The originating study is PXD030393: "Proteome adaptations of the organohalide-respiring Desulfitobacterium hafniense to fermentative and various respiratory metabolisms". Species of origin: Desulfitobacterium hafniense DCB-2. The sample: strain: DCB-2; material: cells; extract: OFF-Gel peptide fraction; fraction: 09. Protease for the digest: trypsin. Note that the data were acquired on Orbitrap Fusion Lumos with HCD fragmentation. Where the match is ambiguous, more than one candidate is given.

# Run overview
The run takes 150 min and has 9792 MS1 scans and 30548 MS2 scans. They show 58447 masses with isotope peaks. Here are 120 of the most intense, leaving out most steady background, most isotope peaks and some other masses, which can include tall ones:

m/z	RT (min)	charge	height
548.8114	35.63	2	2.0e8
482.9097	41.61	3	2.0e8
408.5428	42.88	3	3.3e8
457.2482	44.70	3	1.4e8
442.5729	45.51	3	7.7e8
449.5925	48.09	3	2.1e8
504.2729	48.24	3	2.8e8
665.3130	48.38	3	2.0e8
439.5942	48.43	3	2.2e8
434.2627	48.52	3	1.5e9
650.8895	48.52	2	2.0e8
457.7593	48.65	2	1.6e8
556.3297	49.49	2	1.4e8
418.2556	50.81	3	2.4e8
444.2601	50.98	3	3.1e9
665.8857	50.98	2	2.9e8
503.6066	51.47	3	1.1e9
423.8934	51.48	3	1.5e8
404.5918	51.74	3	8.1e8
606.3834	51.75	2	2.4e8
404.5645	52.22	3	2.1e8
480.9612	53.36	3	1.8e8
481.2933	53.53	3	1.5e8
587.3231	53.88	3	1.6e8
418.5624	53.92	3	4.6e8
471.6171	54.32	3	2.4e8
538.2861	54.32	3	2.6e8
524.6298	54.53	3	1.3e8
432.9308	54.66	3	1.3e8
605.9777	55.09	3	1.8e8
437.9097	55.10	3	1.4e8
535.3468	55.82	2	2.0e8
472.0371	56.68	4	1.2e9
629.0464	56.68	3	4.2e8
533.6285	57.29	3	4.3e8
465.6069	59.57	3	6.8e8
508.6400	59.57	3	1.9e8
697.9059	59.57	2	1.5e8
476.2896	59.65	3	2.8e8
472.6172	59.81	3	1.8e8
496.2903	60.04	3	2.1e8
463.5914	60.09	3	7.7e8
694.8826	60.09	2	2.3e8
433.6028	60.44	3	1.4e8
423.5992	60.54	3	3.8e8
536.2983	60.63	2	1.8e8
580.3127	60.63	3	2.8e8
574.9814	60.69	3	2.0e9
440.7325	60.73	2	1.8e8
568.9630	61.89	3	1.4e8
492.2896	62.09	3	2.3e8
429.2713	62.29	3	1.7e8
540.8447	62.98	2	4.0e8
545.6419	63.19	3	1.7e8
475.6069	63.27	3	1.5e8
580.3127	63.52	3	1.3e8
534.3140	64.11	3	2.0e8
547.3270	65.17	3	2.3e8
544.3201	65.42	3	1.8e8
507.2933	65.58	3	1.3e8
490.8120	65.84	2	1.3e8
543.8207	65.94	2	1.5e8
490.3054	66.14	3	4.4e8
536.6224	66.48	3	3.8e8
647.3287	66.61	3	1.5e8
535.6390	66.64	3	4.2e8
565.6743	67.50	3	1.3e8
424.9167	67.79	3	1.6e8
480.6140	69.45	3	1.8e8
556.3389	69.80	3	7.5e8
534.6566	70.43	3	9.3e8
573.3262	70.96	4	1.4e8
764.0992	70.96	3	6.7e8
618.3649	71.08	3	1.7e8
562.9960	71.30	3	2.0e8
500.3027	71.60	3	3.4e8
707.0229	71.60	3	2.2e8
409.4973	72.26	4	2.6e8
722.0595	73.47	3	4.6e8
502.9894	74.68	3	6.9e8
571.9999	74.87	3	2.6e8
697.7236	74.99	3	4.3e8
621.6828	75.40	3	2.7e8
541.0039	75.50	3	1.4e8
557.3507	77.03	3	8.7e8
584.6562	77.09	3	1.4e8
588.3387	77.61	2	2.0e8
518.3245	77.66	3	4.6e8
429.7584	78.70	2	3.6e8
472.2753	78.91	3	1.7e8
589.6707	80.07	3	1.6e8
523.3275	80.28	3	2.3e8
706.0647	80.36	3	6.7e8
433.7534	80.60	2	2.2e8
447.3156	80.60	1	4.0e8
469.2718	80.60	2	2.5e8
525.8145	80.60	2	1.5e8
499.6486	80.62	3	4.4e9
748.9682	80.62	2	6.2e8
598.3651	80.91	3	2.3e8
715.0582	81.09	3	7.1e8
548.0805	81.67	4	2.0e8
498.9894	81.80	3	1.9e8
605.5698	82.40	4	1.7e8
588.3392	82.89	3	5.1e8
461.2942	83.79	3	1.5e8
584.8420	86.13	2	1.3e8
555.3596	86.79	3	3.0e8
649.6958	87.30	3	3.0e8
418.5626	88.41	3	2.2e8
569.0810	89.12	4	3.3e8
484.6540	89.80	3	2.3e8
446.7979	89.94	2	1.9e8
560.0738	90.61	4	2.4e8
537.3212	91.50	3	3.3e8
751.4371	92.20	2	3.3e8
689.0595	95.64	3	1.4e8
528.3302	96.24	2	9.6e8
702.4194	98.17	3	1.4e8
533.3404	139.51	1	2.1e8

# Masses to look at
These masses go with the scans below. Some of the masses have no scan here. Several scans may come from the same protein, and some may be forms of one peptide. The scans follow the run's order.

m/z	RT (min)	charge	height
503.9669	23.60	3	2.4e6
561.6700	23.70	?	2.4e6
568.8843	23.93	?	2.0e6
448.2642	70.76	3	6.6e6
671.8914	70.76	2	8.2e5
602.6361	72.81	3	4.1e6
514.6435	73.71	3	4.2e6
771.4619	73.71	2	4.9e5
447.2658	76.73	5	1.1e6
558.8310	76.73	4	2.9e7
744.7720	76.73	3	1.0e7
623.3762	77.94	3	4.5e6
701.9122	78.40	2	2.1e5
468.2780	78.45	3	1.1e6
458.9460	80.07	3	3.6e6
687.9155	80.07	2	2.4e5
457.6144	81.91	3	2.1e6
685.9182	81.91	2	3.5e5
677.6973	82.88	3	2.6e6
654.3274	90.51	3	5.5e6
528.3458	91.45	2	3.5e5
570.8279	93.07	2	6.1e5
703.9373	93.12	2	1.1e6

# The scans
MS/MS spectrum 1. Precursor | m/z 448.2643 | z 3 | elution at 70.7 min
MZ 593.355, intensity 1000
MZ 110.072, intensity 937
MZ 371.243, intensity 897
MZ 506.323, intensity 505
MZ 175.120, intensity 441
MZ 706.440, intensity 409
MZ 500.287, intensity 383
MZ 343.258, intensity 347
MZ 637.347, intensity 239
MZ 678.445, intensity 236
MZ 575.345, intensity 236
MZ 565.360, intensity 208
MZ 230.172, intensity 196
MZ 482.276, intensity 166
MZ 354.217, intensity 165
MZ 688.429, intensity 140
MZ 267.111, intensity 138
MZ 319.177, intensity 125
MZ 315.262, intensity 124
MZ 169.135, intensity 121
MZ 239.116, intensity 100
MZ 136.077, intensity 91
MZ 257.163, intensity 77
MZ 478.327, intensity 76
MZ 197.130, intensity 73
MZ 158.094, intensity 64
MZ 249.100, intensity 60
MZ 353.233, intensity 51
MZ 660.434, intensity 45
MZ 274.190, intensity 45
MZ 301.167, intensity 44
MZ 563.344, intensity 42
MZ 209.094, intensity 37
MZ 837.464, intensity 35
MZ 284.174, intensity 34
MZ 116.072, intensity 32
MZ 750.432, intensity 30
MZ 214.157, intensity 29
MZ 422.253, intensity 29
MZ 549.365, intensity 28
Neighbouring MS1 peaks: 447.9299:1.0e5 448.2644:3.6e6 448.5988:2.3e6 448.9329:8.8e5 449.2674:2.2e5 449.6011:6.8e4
Peak assignments:
- y1+ +R, 175.12
- y2+ +V, 274.19
- y3+ +P, 371.24
- y4+ +E, 500.29
- y5+ +H, 637.35
- y5++, 319.18
- y6+ +L, 750.43
- y7+ +S, 837.46
- b1+ +(+229.16)-L, 343.26
- b2+ +Y, 506.32
- b3+ +S, 593.36
- b4+ +L, 706.44
- b5++ +H, 422.25
- y1-NH3+, 158.09
- y2-NH3+, 257.16
- y3-H2O+, 353.23
- y3-NH3+, 354.22
- y4-H2O+, 482.28
- b3-H2O+, 575.35
- b4-H2O+, 688.43
- a1+, 315.26
- a2+, 478.33
- a3+, 565.36
- a4+, 678.45
- int(PV-CO), 169.14
- int(PV), 197.13
- int(HE-CO), 239.12
- int(HE-H2O), 249.10
- int(HE), 267.11
- imm H, 110.07
- imm Y, 136.08
- whole tag, 230.17
Putative peptide: (+229.16)-LYSLHEPVR
Confidence: 0.99
Other candidates: none

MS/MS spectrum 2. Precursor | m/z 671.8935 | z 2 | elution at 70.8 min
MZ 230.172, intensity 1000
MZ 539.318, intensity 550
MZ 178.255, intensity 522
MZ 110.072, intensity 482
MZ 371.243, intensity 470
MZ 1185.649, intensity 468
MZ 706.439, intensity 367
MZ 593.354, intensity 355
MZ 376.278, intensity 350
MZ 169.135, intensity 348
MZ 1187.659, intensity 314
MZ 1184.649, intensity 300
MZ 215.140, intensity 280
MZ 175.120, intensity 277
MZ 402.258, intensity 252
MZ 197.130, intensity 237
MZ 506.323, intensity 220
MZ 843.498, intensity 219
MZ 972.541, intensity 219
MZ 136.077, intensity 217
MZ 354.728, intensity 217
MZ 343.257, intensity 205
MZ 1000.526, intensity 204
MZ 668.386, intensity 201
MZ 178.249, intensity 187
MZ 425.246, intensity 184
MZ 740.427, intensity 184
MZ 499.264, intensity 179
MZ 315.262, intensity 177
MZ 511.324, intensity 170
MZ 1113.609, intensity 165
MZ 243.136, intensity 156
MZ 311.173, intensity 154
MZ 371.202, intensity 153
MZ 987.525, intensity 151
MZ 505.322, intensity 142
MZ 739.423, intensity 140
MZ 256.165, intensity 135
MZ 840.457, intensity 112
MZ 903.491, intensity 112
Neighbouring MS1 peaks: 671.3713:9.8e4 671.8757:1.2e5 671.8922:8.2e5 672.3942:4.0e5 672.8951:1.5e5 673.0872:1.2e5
The same neutral mass as scan 1, in a different charge state and at about the same time. Recurring here: scan 1's b1+, b2+, b3+, b4+, y1+ and y3+.
Peak assignments:
- y1+ +R, 175.12
- y3+ +PV, 371.24
- y8+, 1000.53
- b1+ +(+229.16)-L, 343.26
- b2+ +Y, 506.32
- b3+ +S, 593.35
- b4+ +L, 706.44
- b5+ +H, 843.50
- b6+ +E, 972.54
- a1+, 315.26
- imm H, 110.07
- imm Y, 136.08
- whole tag, 230.17
Putative peptide: (+229.16)-LYSLHEPVR
Confidence: 0.99
Other candidates: none

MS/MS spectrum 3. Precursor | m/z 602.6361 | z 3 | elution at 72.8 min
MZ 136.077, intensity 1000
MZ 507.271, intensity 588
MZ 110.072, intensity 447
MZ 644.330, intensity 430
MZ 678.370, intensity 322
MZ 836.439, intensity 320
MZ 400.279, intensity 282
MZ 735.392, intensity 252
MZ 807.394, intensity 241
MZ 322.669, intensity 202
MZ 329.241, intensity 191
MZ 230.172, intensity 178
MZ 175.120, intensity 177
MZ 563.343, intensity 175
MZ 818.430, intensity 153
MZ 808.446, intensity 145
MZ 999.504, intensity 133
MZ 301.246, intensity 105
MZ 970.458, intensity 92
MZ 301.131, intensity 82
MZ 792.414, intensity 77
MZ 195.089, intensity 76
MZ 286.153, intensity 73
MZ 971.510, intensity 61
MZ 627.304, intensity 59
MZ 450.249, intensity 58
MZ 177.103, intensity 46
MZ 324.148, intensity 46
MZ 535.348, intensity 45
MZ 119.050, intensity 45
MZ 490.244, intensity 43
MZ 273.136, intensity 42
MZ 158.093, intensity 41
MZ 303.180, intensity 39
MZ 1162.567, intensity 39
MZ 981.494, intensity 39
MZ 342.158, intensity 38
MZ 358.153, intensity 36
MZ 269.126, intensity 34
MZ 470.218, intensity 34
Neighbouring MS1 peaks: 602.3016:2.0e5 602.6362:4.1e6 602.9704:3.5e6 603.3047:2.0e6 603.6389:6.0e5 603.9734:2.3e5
Peak assignments:
- y1+ +R, 175.12
- y2+ +Q, 303.18
- y3+ +F, 450.25
- y4+ +G, 507.27
- y5+ +H, 644.33
- y5++, 322.67
- y6+ +Y, 807.39
- y7+ +Y, 970.46
- b1+ +(+229.16)-V, 329.24
- b2+ +A, 400.28
- b3+ +Y, 563.34
- b4+ +D, 678.37
- b5+ +G, 735.39
- b6+ +T, 836.44
- b7+ +Y, 999.50
- b8+ +Y, 1162.57
- y1-NH3+, 158.09
- y2-NH3+, 286.15
- y4-NH3+, 490.24
- y5-NH3+, 627.30
- b6-H2O+, 818.43
- b7-H2O+, 981.49
- a1+, 301.25
- a3+, 535.35
- a6+, 808.45
- a7+, 971.51
- int(HG), 195.09
- int(YH-CO), 273.14
- int(YH), 301.13
- int(HGF), 342.16
- int(YHG), 358.15
- int(HGFQ), 470.22
- imm H, 110.07
- imm Y, 136.08
- whole tag, 230.17
Putative peptide: (+229.16)-VAYDGTYYHGFQR
Confidence: 0.99
Other candidates: none

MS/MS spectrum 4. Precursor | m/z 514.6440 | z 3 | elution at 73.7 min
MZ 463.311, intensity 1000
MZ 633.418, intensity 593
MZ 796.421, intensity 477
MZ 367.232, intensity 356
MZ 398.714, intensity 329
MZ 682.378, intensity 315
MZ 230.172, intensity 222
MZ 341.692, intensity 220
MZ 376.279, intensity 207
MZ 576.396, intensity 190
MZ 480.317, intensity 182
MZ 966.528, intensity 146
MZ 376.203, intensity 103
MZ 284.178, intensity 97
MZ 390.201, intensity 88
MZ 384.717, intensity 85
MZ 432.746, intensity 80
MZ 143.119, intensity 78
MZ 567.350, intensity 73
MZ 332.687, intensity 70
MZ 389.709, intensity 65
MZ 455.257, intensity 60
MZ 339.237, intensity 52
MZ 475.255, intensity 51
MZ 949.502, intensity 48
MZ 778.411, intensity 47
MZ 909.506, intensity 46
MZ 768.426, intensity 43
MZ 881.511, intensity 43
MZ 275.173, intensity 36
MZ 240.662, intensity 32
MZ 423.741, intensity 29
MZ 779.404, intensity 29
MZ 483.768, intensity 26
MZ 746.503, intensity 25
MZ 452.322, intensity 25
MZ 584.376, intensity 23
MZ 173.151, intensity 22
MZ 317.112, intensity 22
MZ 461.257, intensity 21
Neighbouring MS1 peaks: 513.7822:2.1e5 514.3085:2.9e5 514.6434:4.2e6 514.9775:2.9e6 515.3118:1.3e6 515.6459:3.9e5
Peak assignments:
- y1+ +K(+229.16), 376.28
- y2+ +S, 463.31
- y3+ +I, 576.40
- y4+ +G, 633.42
- y5+ +L, 746.50
- b1+ +(+229.16)-H, 367.23
- b2+ +L, 480.32
- b2++, 240.66
- b3+ +S, 567.35
- b3++, 284.18
- b4+ +D, 682.38
- b4++, 341.69
- b5+ +N, 796.42
- b5++, 398.71
- b6+ +L, 909.51
- b6++, 455.26
- b7+ +G, 966.53
- b7++, 483.77
- b3-H2O++, 275.17
- b4-H2O++, 332.69
- b5-H2O+, 778.41
- b5-H2O++, 389.71
- b5-NH3++, 390.20
- b7-NH3+, 949.50
- b7-NH3++, 475.26
- a1+, 339.24
- a2+, 452.32
- a5+, 768.43
- a6+, 881.51
- int(SDN), 317.11
- whole tag, 230.17
Putative peptide: (+229.16)-HLSDNLGISK(+229.16)
Confidence: 0.99
Other candidates: none

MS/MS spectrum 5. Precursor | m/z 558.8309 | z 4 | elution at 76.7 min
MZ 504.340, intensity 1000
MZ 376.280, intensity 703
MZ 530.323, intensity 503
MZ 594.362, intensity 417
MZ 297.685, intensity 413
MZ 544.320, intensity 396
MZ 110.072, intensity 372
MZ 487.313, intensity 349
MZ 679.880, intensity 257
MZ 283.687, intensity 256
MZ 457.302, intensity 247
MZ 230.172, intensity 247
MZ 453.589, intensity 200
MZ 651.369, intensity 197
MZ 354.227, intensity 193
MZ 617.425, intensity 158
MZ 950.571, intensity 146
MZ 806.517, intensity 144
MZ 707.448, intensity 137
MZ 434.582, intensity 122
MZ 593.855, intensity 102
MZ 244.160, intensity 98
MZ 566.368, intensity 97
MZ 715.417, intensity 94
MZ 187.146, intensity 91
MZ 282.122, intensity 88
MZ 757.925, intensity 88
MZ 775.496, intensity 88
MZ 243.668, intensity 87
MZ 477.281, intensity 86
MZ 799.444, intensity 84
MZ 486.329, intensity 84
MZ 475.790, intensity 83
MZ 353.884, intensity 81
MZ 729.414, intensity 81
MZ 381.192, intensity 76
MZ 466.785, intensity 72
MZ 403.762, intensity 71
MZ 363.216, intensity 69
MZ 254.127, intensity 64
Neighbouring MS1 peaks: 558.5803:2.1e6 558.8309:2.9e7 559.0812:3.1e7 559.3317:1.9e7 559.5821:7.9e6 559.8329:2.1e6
Peak assignments:
- y1+ +K(+229.16), 376.28
- y2+ +Q, 504.34
- y3+ +I, 617.43
- y5+ +GT, 775.50
- b3+ +(+229.16)-LGG, 457.30
- b4+ +H, 594.36
- b4++, 297.69
- b5+ +L, 707.45
- b5++, 354.23
- b6+ +V, 806.52
- b6++, 403.76
- b8+ +SG, 950.57
- b8++, 475.79
- b9++ +H, 544.32
- b9+++, 363.22
- b10++ +V, 593.86
- b11++ +D, 651.37
- b11+++, 434.58
- b12++ +G, 679.88
- b12+++, 453.59
- b13++ +V, 729.41
- b14++ +G, 757.93
- y2-H2O+, 486.33
- y2-NH3+, 487.31
- y2-NH3++, 244.16
- b8-H2O++, 466.79
- b15-H2O++, 799.44
- a4+, 566.37
- int(SGH), 282.12
- int(VSGH), 381.19
- imm H, 110.07
- whole tag, 230.17
Putative peptide: (+229.16)-LGGHLVSGHVDGVGTIQK(+229.16)
Confidence: 0.99
Other candidates: none

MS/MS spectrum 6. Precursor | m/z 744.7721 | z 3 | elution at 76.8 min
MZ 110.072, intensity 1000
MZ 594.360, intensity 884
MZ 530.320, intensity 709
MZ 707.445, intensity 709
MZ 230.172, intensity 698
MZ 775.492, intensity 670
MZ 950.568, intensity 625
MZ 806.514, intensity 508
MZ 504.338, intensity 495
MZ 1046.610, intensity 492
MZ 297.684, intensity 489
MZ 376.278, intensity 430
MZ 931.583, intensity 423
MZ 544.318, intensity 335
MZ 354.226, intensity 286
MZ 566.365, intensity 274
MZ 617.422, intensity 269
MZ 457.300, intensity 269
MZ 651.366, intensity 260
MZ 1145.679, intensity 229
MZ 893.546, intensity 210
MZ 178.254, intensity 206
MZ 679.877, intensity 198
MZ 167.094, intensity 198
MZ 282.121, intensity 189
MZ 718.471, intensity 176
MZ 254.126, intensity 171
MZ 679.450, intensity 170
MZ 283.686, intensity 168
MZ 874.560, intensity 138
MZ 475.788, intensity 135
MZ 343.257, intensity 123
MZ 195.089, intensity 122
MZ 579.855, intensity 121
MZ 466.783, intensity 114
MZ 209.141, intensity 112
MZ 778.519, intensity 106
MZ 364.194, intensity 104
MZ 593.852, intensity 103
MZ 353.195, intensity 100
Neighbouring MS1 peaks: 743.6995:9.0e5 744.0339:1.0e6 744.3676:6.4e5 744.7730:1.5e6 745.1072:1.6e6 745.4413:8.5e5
Same neutral mass as scan 5, in a different charge state and at about the same time. Shared peaks include scan 5's b9++, b10++, b11++, b12++, y1+, y2+, y3+ and y5+.
Peak assignments:
- y1+ +K(+229.16), 376.28
- y2+ +Q, 504.34
- y3+ +I, 617.42
- y4+ +T, 718.47
- y5+ +G, 775.49
- y6+ +V, 874.56
- y7+ +G, 931.58
- y8+ +D, 1046.61
- y9+ +V, 1145.68
- b1+ +(+229.16)-L, 343.26
- b3+ +GG, 457.30
- b4+ +H, 594.36
- b4++, 297.68
- b5+ +L, 707.45
- b5++, 354.23
- b6+ +V, 806.51
- b7+ +S, 893.55
- b8+ +G, 950.57
- b8++, 475.79
- b9++ +H, 544.32
- b10++ +V, 593.85
- b11++ +D, 651.37
- b12++ +G, 679.88
- b8-H2O++, 466.78
- a4+, 566.37
- a5+, 679.45
- a6+, 778.52
- int(GH-CO), 167.09
- int(GH), 195.09
- int(SGH), 282.12
- imm H, 110.07
- whole tag, 230.17
Putative peptide: (+229.16)-LGGHLVSGHVDGVGTIQK(+229.16)
Confidence: 0.99
Other candidates: none

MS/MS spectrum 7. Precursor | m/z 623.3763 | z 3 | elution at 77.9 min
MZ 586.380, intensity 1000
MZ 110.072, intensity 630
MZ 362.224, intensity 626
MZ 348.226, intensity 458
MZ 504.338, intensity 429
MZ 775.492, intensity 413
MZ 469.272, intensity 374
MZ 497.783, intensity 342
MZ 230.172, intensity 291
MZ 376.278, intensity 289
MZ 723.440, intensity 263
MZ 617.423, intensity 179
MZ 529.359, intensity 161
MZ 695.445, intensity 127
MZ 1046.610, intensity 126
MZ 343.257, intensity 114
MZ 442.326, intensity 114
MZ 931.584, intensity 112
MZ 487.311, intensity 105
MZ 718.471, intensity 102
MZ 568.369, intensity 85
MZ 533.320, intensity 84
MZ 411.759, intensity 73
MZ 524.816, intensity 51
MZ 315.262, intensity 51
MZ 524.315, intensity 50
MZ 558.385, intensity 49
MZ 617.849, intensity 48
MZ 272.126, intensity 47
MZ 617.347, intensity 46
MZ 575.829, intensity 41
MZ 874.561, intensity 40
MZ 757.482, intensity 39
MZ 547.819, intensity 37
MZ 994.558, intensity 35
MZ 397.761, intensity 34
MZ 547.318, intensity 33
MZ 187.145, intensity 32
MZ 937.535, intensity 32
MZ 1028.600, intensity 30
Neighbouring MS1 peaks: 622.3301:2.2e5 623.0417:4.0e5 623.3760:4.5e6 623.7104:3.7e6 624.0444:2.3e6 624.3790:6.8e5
Against scan 6, the neutral mass is about 364.19 Da lighter. Shared peaks include scan 6's y1+, y2+, y3+, y4+, y5+, y6+, y7+ and y8+. Moved by the same mass, divided by the ion's charge: that scan's b6+ to 442.33 (b2+ here), b7+ to 529.36 (b3+ here), b8+ to 586.38 (b4+ here), b9++ to 362.22 (b5++ here), b10++ to 411.76 (b6++ here).
Peak assignments:
- y1+ +K(+229.16), 376.28
- y2+ +Q, 504.34
- y3+ +I, 617.42
- y4+ +T, 718.47
- y5+ +G, 775.49
- y6+ +V, 874.56
- y7+ +G, 931.58
- y8+ +D, 1046.61
- b1+ +(+229.16)-L, 343.26
- b2+ +V, 442.33
- b3+ +S, 529.36
- b4+ +G, 586.38
- b5+ +H, 723.44
- b5++, 362.22
- b6++ +V, 411.76
- b7+ +D, 937.54
- b7++, 469.27
- b8+ +G, 994.56
- b8++, 497.78
- b9++ +V, 547.32
- b10++ +G, 575.83
- y2-NH3+, 487.31
- y5-H2O+, 757.48
- y8-H2O+, 1028.60
- b4-H2O+, 568.37
- b11-H2O++, 617.35
- a1+, 315.26
- a4+, 558.39
- a5+, 695.45
- int(VDG), 272.13
- imm H, 110.07
- whole tag, 230.17
- b9++ M+1, 547.82
- b11-H2O++ M+1, 617.85
Putative peptide: (+229.16)-LVSGHVDGVGTIQK(+229.16)
Confidence: 0.99
Other candidates: none

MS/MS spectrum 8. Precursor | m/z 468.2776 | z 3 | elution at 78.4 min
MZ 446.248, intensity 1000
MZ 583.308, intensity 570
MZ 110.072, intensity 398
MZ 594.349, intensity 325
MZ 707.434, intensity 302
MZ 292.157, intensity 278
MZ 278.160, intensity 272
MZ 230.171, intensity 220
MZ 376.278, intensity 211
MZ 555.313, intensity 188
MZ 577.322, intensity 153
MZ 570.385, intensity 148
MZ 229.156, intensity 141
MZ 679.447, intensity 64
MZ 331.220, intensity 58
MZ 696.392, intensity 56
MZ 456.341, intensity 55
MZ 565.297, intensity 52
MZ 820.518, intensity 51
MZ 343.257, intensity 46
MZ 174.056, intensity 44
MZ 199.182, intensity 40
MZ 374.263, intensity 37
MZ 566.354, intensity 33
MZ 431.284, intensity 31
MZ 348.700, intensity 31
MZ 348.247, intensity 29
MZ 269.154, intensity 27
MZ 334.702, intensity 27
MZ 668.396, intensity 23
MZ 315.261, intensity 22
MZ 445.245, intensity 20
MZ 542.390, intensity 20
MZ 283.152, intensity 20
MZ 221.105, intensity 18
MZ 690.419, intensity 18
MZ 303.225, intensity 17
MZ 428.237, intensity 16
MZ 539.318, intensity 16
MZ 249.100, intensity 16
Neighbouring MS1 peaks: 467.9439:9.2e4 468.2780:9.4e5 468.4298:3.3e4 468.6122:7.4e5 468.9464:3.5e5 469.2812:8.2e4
Peak assignments:
- y1+ +K(+229.16), 376.28
- y2+ +W(+31.99), 594.35
- y3+ +L, 707.43
- y4+ +L, 820.52
- b1+ +(+229.16)-T, 331.22
- b2+ +D, 446.25
- b3+ +H, 583.31
- b3++, 292.16
- b4+ +L, 696.39
- b4++, 348.70
- y2-NH3+, 577.32
- b2-H2O+, 428.24
- b3-H2O+, 565.30
- b3-H2O++, 283.15
- a1+, 303.23
- a3+, 555.31
- a4+, 668.40
- int(LLW(+31.99)), 445.25
- imm H, 110.07
- whole tag, 230.17
Putative peptide: (+229.16)-TDHLLW(+31.99)K(+229.16)
Confidence: 0.90
Other candidates: none

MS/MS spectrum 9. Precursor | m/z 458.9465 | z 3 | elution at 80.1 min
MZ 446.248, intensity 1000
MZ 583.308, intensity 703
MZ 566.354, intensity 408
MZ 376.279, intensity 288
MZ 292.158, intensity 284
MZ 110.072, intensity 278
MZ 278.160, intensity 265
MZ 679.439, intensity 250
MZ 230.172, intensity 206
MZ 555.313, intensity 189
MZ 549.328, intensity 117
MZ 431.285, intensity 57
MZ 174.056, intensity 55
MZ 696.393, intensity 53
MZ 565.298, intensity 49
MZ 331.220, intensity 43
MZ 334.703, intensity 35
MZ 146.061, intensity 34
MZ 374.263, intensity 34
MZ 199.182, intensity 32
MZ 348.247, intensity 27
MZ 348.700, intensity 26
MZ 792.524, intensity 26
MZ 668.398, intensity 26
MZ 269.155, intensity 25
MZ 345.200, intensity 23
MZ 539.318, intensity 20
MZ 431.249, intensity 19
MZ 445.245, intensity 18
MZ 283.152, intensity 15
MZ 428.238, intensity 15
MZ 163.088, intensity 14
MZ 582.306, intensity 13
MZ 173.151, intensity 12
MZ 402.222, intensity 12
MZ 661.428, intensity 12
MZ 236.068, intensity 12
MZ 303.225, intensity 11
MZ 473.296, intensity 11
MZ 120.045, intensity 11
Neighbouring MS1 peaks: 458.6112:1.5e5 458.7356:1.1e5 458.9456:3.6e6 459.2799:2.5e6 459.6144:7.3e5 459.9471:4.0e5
Against scan 8, the neutral mass is about 27.99 Da lighter. The peaks in common include that scan's b1+, b2+, b3+, b3++, b4+, b4++ and y1+. Shifted by that mass: that scan's y2+ to 566.35, y3+ to 679.44, y4+ to 792.52.
Peak assignments:
- y1+ +K(+229.16), 376.28
- y2+ +W(+3.99), 566.35
- y3+ +L, 679.44
- y4+ +L, 792.52
- b1+ +(+229.16)-T, 331.22
- b2+ +D, 446.25
- b3+ +H, 583.31
- b3++, 292.16
- b4+ +L, 696.39
- b4++, 348.70
- y2-NH3+, 549.33
- y3-H2O+, 661.43
- b2-H2O+, 428.24
- b3-H2O+, 565.30
- b3-H2O++, 283.15
- a1+, 303.23
- a3+, 555.31
- a4+, 668.40
- imm H, 110.07
- whole tag, 230.17
Putative peptide: (+229.16)-TDHLLW(+3.99)K(+229.16)
Confidence: 0.90
Other candidates: none

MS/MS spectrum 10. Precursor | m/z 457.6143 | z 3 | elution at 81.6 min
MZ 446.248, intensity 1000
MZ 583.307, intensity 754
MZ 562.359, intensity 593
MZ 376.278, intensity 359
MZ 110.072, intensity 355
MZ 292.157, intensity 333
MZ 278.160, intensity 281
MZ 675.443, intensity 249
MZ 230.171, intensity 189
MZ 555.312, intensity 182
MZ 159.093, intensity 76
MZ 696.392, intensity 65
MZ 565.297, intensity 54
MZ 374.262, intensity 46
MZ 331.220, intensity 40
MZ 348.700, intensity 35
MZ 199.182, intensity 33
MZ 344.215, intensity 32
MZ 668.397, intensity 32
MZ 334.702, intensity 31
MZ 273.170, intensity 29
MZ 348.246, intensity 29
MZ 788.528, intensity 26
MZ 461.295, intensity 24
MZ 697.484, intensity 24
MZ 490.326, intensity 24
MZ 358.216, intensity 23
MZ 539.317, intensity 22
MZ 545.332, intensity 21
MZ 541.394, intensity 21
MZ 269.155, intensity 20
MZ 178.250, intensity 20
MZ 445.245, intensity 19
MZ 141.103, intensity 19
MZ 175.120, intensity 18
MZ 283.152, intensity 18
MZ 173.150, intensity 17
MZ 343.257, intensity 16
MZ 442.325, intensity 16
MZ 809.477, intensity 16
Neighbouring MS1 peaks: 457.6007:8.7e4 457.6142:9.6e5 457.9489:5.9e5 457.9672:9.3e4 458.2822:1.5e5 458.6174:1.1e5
Against scan 9, this peptide measures about 4.00 Da lighter. Shared peaks include that scan's b1+, b2+, b3+, b3++, b4+, b4++ and y1+. Moved by the same mass: that scan's y2+ to 562.36, y3+ to 675.44, y4+ to 788.53.
Peak assignments:
- y1+ +K(+229.16), 376.28
- y2+ +W, 562.36
- y3+ +L, 675.44
- y4+ +L, 788.53
- b1+ +(+229.16)-T, 331.22
- b2+ +D, 446.25
- b3+ +H, 583.31
- b3++, 292.16
- b4+ +L, 696.39
- b4++, 348.70
- b5+ +L, 809.48
- y2-NH3+, 545.33
- y2-NH3++, 273.17
- b3-H2O+, 565.30
- b3-H2O++, 283.15
- a3+, 555.31
- a4+, 668.40
- imm H, 110.07
- imm W, 159.09
- whole tag, 230.17
Putative peptide: (+229.16)-TDHLLWK(+229.16)
Confidence: 0.99
Other candidates: none

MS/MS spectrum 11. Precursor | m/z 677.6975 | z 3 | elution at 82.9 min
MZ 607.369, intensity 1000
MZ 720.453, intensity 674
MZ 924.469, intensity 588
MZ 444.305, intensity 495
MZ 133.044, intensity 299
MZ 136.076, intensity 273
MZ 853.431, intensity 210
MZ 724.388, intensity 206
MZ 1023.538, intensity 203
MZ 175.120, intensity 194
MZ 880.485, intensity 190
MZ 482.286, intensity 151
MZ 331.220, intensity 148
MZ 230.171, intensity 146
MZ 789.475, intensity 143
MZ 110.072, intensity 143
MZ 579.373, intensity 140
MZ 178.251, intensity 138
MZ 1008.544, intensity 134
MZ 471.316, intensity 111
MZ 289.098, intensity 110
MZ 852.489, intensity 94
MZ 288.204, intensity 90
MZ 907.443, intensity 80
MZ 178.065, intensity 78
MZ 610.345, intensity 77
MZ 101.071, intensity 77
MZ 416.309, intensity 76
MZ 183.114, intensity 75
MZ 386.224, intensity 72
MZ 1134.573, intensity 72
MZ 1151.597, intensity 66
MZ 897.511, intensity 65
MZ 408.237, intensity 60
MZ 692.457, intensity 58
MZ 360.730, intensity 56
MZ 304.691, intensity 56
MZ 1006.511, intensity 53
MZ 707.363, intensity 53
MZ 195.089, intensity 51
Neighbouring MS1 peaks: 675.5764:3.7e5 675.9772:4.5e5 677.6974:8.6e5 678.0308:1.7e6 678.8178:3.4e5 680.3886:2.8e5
Peak assignments:
- y1+ +R, 175.12
- y2+ +L, 288.20
- y4+ +GH, 482.29
- y5+ +Q, 610.35
- y6+ +N, 724.39
- y7+ +E, 853.43
- y8+ +A, 924.47
- y9+ +V, 1023.54
- y10+ +Q, 1151.60
- b1+ +(+229.16)-T, 331.22
- b2+ +L, 444.31
- b3+ +Y, 607.37
- b4+ +L, 720.45
- b5+ +C(+57.02), 880.49
- b6+ +Q, 1008.54
- y3-NH3+, 408.24
- y6-NH3+, 707.36
- y8-NH3+, 907.44
- y9-NH3+, 1006.51
- y10-NH3+, 1134.57
- a2+, 416.31
- a3+, 579.37
- a4+, 692.46
- a5+, 852.49
- int(GH), 195.09
- int(C(+57.02)Q), 289.10
- imm Q, 101.07
- imm H, 110.07
- imm C(cam), 133.04
- imm Y, 136.08
- whole tag, 230.17
Putative peptide: (+229.16)-TLYLC(+57.02)QVAENQGHLR
Confidence: 0.99
Other candidates: none

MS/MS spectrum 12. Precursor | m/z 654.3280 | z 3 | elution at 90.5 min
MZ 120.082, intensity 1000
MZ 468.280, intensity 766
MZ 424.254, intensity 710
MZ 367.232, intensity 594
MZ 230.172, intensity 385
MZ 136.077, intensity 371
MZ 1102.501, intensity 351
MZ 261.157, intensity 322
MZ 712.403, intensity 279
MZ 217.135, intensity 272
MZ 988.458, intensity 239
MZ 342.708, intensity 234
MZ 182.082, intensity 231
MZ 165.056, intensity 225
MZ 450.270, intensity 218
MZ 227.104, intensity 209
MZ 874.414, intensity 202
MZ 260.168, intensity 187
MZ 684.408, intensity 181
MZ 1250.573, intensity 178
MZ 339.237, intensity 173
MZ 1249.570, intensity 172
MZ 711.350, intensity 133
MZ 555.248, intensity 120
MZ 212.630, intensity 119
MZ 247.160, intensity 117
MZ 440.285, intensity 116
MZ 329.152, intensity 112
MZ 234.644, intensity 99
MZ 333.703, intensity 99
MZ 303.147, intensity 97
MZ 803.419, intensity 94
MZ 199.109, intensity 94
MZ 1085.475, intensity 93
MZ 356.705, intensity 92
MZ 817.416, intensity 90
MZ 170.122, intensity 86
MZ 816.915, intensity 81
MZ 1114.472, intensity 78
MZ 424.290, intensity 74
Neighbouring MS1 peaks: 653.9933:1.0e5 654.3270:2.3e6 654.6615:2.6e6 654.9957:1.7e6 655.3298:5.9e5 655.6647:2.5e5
Peak assignments: nothing assigned
Putative peptide: not identified

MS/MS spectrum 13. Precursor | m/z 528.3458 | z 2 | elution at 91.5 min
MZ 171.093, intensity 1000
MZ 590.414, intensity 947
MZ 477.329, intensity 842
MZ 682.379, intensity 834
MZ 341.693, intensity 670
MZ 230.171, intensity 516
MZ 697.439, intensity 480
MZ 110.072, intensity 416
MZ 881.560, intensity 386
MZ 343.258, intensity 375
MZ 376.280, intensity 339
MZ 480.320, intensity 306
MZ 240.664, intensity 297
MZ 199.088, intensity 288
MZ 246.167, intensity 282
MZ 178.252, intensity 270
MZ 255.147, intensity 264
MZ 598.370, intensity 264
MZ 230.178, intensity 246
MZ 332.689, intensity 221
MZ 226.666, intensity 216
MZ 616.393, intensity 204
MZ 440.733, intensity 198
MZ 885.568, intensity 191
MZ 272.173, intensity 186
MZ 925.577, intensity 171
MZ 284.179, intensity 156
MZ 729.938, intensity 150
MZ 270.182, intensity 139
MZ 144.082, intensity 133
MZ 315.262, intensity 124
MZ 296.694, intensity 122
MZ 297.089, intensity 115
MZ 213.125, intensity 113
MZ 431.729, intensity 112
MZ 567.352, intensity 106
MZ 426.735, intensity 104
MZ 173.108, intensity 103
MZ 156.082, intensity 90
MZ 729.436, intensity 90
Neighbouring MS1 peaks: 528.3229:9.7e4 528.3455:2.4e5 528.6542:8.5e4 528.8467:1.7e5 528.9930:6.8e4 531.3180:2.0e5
Peak assignments: nothing assigned
Putative peptide: no confident match

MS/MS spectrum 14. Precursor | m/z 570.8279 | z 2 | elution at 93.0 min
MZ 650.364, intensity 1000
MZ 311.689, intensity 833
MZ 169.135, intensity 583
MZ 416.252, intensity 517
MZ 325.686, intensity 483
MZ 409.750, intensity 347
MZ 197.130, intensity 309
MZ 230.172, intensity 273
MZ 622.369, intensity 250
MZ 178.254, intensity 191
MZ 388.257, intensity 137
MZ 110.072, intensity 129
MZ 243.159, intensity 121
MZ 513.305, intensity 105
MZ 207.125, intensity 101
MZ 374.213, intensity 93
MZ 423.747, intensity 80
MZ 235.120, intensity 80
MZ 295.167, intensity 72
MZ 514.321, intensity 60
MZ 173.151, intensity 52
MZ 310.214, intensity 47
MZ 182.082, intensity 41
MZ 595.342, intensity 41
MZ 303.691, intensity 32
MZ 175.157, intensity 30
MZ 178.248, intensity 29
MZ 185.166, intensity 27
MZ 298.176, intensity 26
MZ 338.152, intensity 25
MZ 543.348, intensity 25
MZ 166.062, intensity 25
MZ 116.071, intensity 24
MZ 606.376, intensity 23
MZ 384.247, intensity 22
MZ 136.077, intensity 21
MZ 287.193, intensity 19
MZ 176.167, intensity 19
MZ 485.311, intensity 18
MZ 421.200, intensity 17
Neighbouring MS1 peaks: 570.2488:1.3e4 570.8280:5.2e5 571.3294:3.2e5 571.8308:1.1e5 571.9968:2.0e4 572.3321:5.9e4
Peak assignments:
- y1+ +Y, 182.08
- y2+ +I, 295.17
- b1+ +(+229.16)-W, 416.25
- b2+ +P, 513.31
- b3+ +H, 650.36
- b4++ +P, 374.21
- b5++ +V, 423.75
- a1+, 388.26
- a2+, 485.31
- a3+, 622.37
- int(PVI), 310.21
- imm H, 110.07
- imm Y, 136.08
- whole tag, 230.17
Putative peptide: (+229.16)-WPHPVIY
Confidence: 0.98
Other candidates: none

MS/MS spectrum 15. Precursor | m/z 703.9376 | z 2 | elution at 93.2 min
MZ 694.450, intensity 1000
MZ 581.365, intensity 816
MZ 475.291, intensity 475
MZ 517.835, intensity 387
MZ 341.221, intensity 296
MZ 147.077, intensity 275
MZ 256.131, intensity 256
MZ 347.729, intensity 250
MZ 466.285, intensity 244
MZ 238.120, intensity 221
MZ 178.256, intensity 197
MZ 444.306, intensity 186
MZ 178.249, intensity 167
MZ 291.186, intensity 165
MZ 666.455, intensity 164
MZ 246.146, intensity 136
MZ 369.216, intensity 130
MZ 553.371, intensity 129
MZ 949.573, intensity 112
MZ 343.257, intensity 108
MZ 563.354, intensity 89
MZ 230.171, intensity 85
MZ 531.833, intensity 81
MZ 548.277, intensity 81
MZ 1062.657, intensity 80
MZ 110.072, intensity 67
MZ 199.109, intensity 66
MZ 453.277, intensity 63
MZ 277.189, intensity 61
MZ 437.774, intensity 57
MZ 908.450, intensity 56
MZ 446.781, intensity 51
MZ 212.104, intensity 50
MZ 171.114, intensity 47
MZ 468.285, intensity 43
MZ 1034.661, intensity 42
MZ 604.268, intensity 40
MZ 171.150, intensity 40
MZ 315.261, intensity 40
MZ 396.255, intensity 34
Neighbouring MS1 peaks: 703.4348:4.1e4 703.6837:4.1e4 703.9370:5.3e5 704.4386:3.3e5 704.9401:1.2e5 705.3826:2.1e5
Peak assignments:
- y1+ +Q, 147.08
- y2+ +V, 246.15
- b1+ +(+229.16)-I, 343.26
- b2+ +T, 444.31
- b3+ +H, 581.37
- b4+ +L, 694.45
- b5++ +P, 396.26
- b6++ +T, 446.78
- b7+ +G, 949.57
- b7++, 475.29
- b8+ +I, 1062.66
- b8++, 531.83
- b3-H2O+, 563.35
- b6-H2O++, 437.77
- b7-H2O++, 466.29
- a1+, 315.26
- a3+, 553.37
- a4+, 666.46
- a8+, 1034.66
- int(GI), 171.11
- int(PT), 199.11
- int(PTG-H2O), 238.12
- int(PTG), 256.13
- int(LPTG), 369.22
- int(PTGIV), 468.29
- imm H, 110.07
- whole tag, 230.17
Putative peptide: (+229.16)-ITHLPTGIVVQ
Confidence: 0.99
Other candidates: none

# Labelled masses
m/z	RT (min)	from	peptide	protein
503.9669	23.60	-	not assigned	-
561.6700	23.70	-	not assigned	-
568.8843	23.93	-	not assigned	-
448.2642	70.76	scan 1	(+229.16)-LYSLHEPVR	truA
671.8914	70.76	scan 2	(+229.16)-LYSLHEPVR	truA
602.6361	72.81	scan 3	(+229.16)-VAYDGTYYHGFQR	truA
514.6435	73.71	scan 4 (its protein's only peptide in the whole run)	(+229.16)-HLSDNLGISK(+229.16)	Sigma54 specific transcriptional regulator, Fis family (B8G009) (rests on one peptide)
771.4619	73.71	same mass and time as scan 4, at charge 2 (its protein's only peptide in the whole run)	(+229.16)-HLSDNLGISK(+229.16)	Sigma54 specific transcriptional regulator, Fis family (B8G009) (rests on one peptide)
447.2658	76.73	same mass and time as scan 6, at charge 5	(+229.16)-LGGHLVSGHVDGVGTIQK(+229.16)	Riboflavin synthase (B8FXB4)
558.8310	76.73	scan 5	(+229.16)-LGGHLVSGHVDGVGTIQK(+229.16)	Riboflavin synthase (B8FXB4)
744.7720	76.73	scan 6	(+229.16)-LGGHLVSGHVDGVGTIQK(+229.16)	Riboflavin synthase (B8FXB4)
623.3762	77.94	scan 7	(+229.16)-LVSGHVDGVGTIQK(+229.16)	Riboflavin synthase (B8FXB4)
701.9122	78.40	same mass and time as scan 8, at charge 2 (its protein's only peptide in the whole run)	(+229.16)-TDHLLW(+31.99)K(+229.16)	Methyl-accepting chemotaxis sensory transducer (B8FVN3) (rests on one peptide)
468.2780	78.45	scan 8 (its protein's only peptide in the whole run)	(+229.16)-TDHLLW(+31.99)K(+229.16)	Methyl-accepting chemotaxis sensory transducer (B8FVN3) (rests on one peptide)
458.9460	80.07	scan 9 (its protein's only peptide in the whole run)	(+229.16)-TDHLLW(+3.99)K(+229.16)	Methyl-accepting chemotaxis sensory transducer (B8FVN3) (rests on one peptide)
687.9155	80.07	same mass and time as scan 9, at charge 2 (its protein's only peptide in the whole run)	(+229.16)-TDHLLW(+3.99)K(+229.16)	Methyl-accepting chemotaxis sensory transducer (B8FVN3) (rests on one peptide)
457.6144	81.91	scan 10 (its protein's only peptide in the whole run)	(+229.16)-TDHLLWK(+229.16)	Methyl-accepting chemotaxis sensory transducer (B8FVN3) (rests on one peptide)
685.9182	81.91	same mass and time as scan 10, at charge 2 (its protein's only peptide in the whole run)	(+229.16)-TDHLLWK(+229.16)	Methyl-accepting chemotaxis sensory transducer (B8FVN3) (rests on one peptide)
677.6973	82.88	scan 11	(+229.16)-TLYLC(+57.02)QVAENQGHLR	truA
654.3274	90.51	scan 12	not assigned	-
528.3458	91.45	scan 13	not assigned	-
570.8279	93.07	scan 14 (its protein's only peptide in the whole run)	(+229.16)-WPHPVIY	cobD (rests on one peptide)
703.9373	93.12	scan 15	(+229.16)-ITHLPTGIVVQ	prfB

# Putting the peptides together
- Scans 1, 2, 3 and 11: 3 peptides of tRNA pseudouridine synthase A (truA, B8FTY6). These scans cover residues 11-23, 131-139 and 174-188 of its 271 residues.
- Scans 5, 6 and 7: 2 peptides of Riboflavin synthase (Dhaf_2809, B8FXB4). These scans cover residues 93-110 of its 214 residues.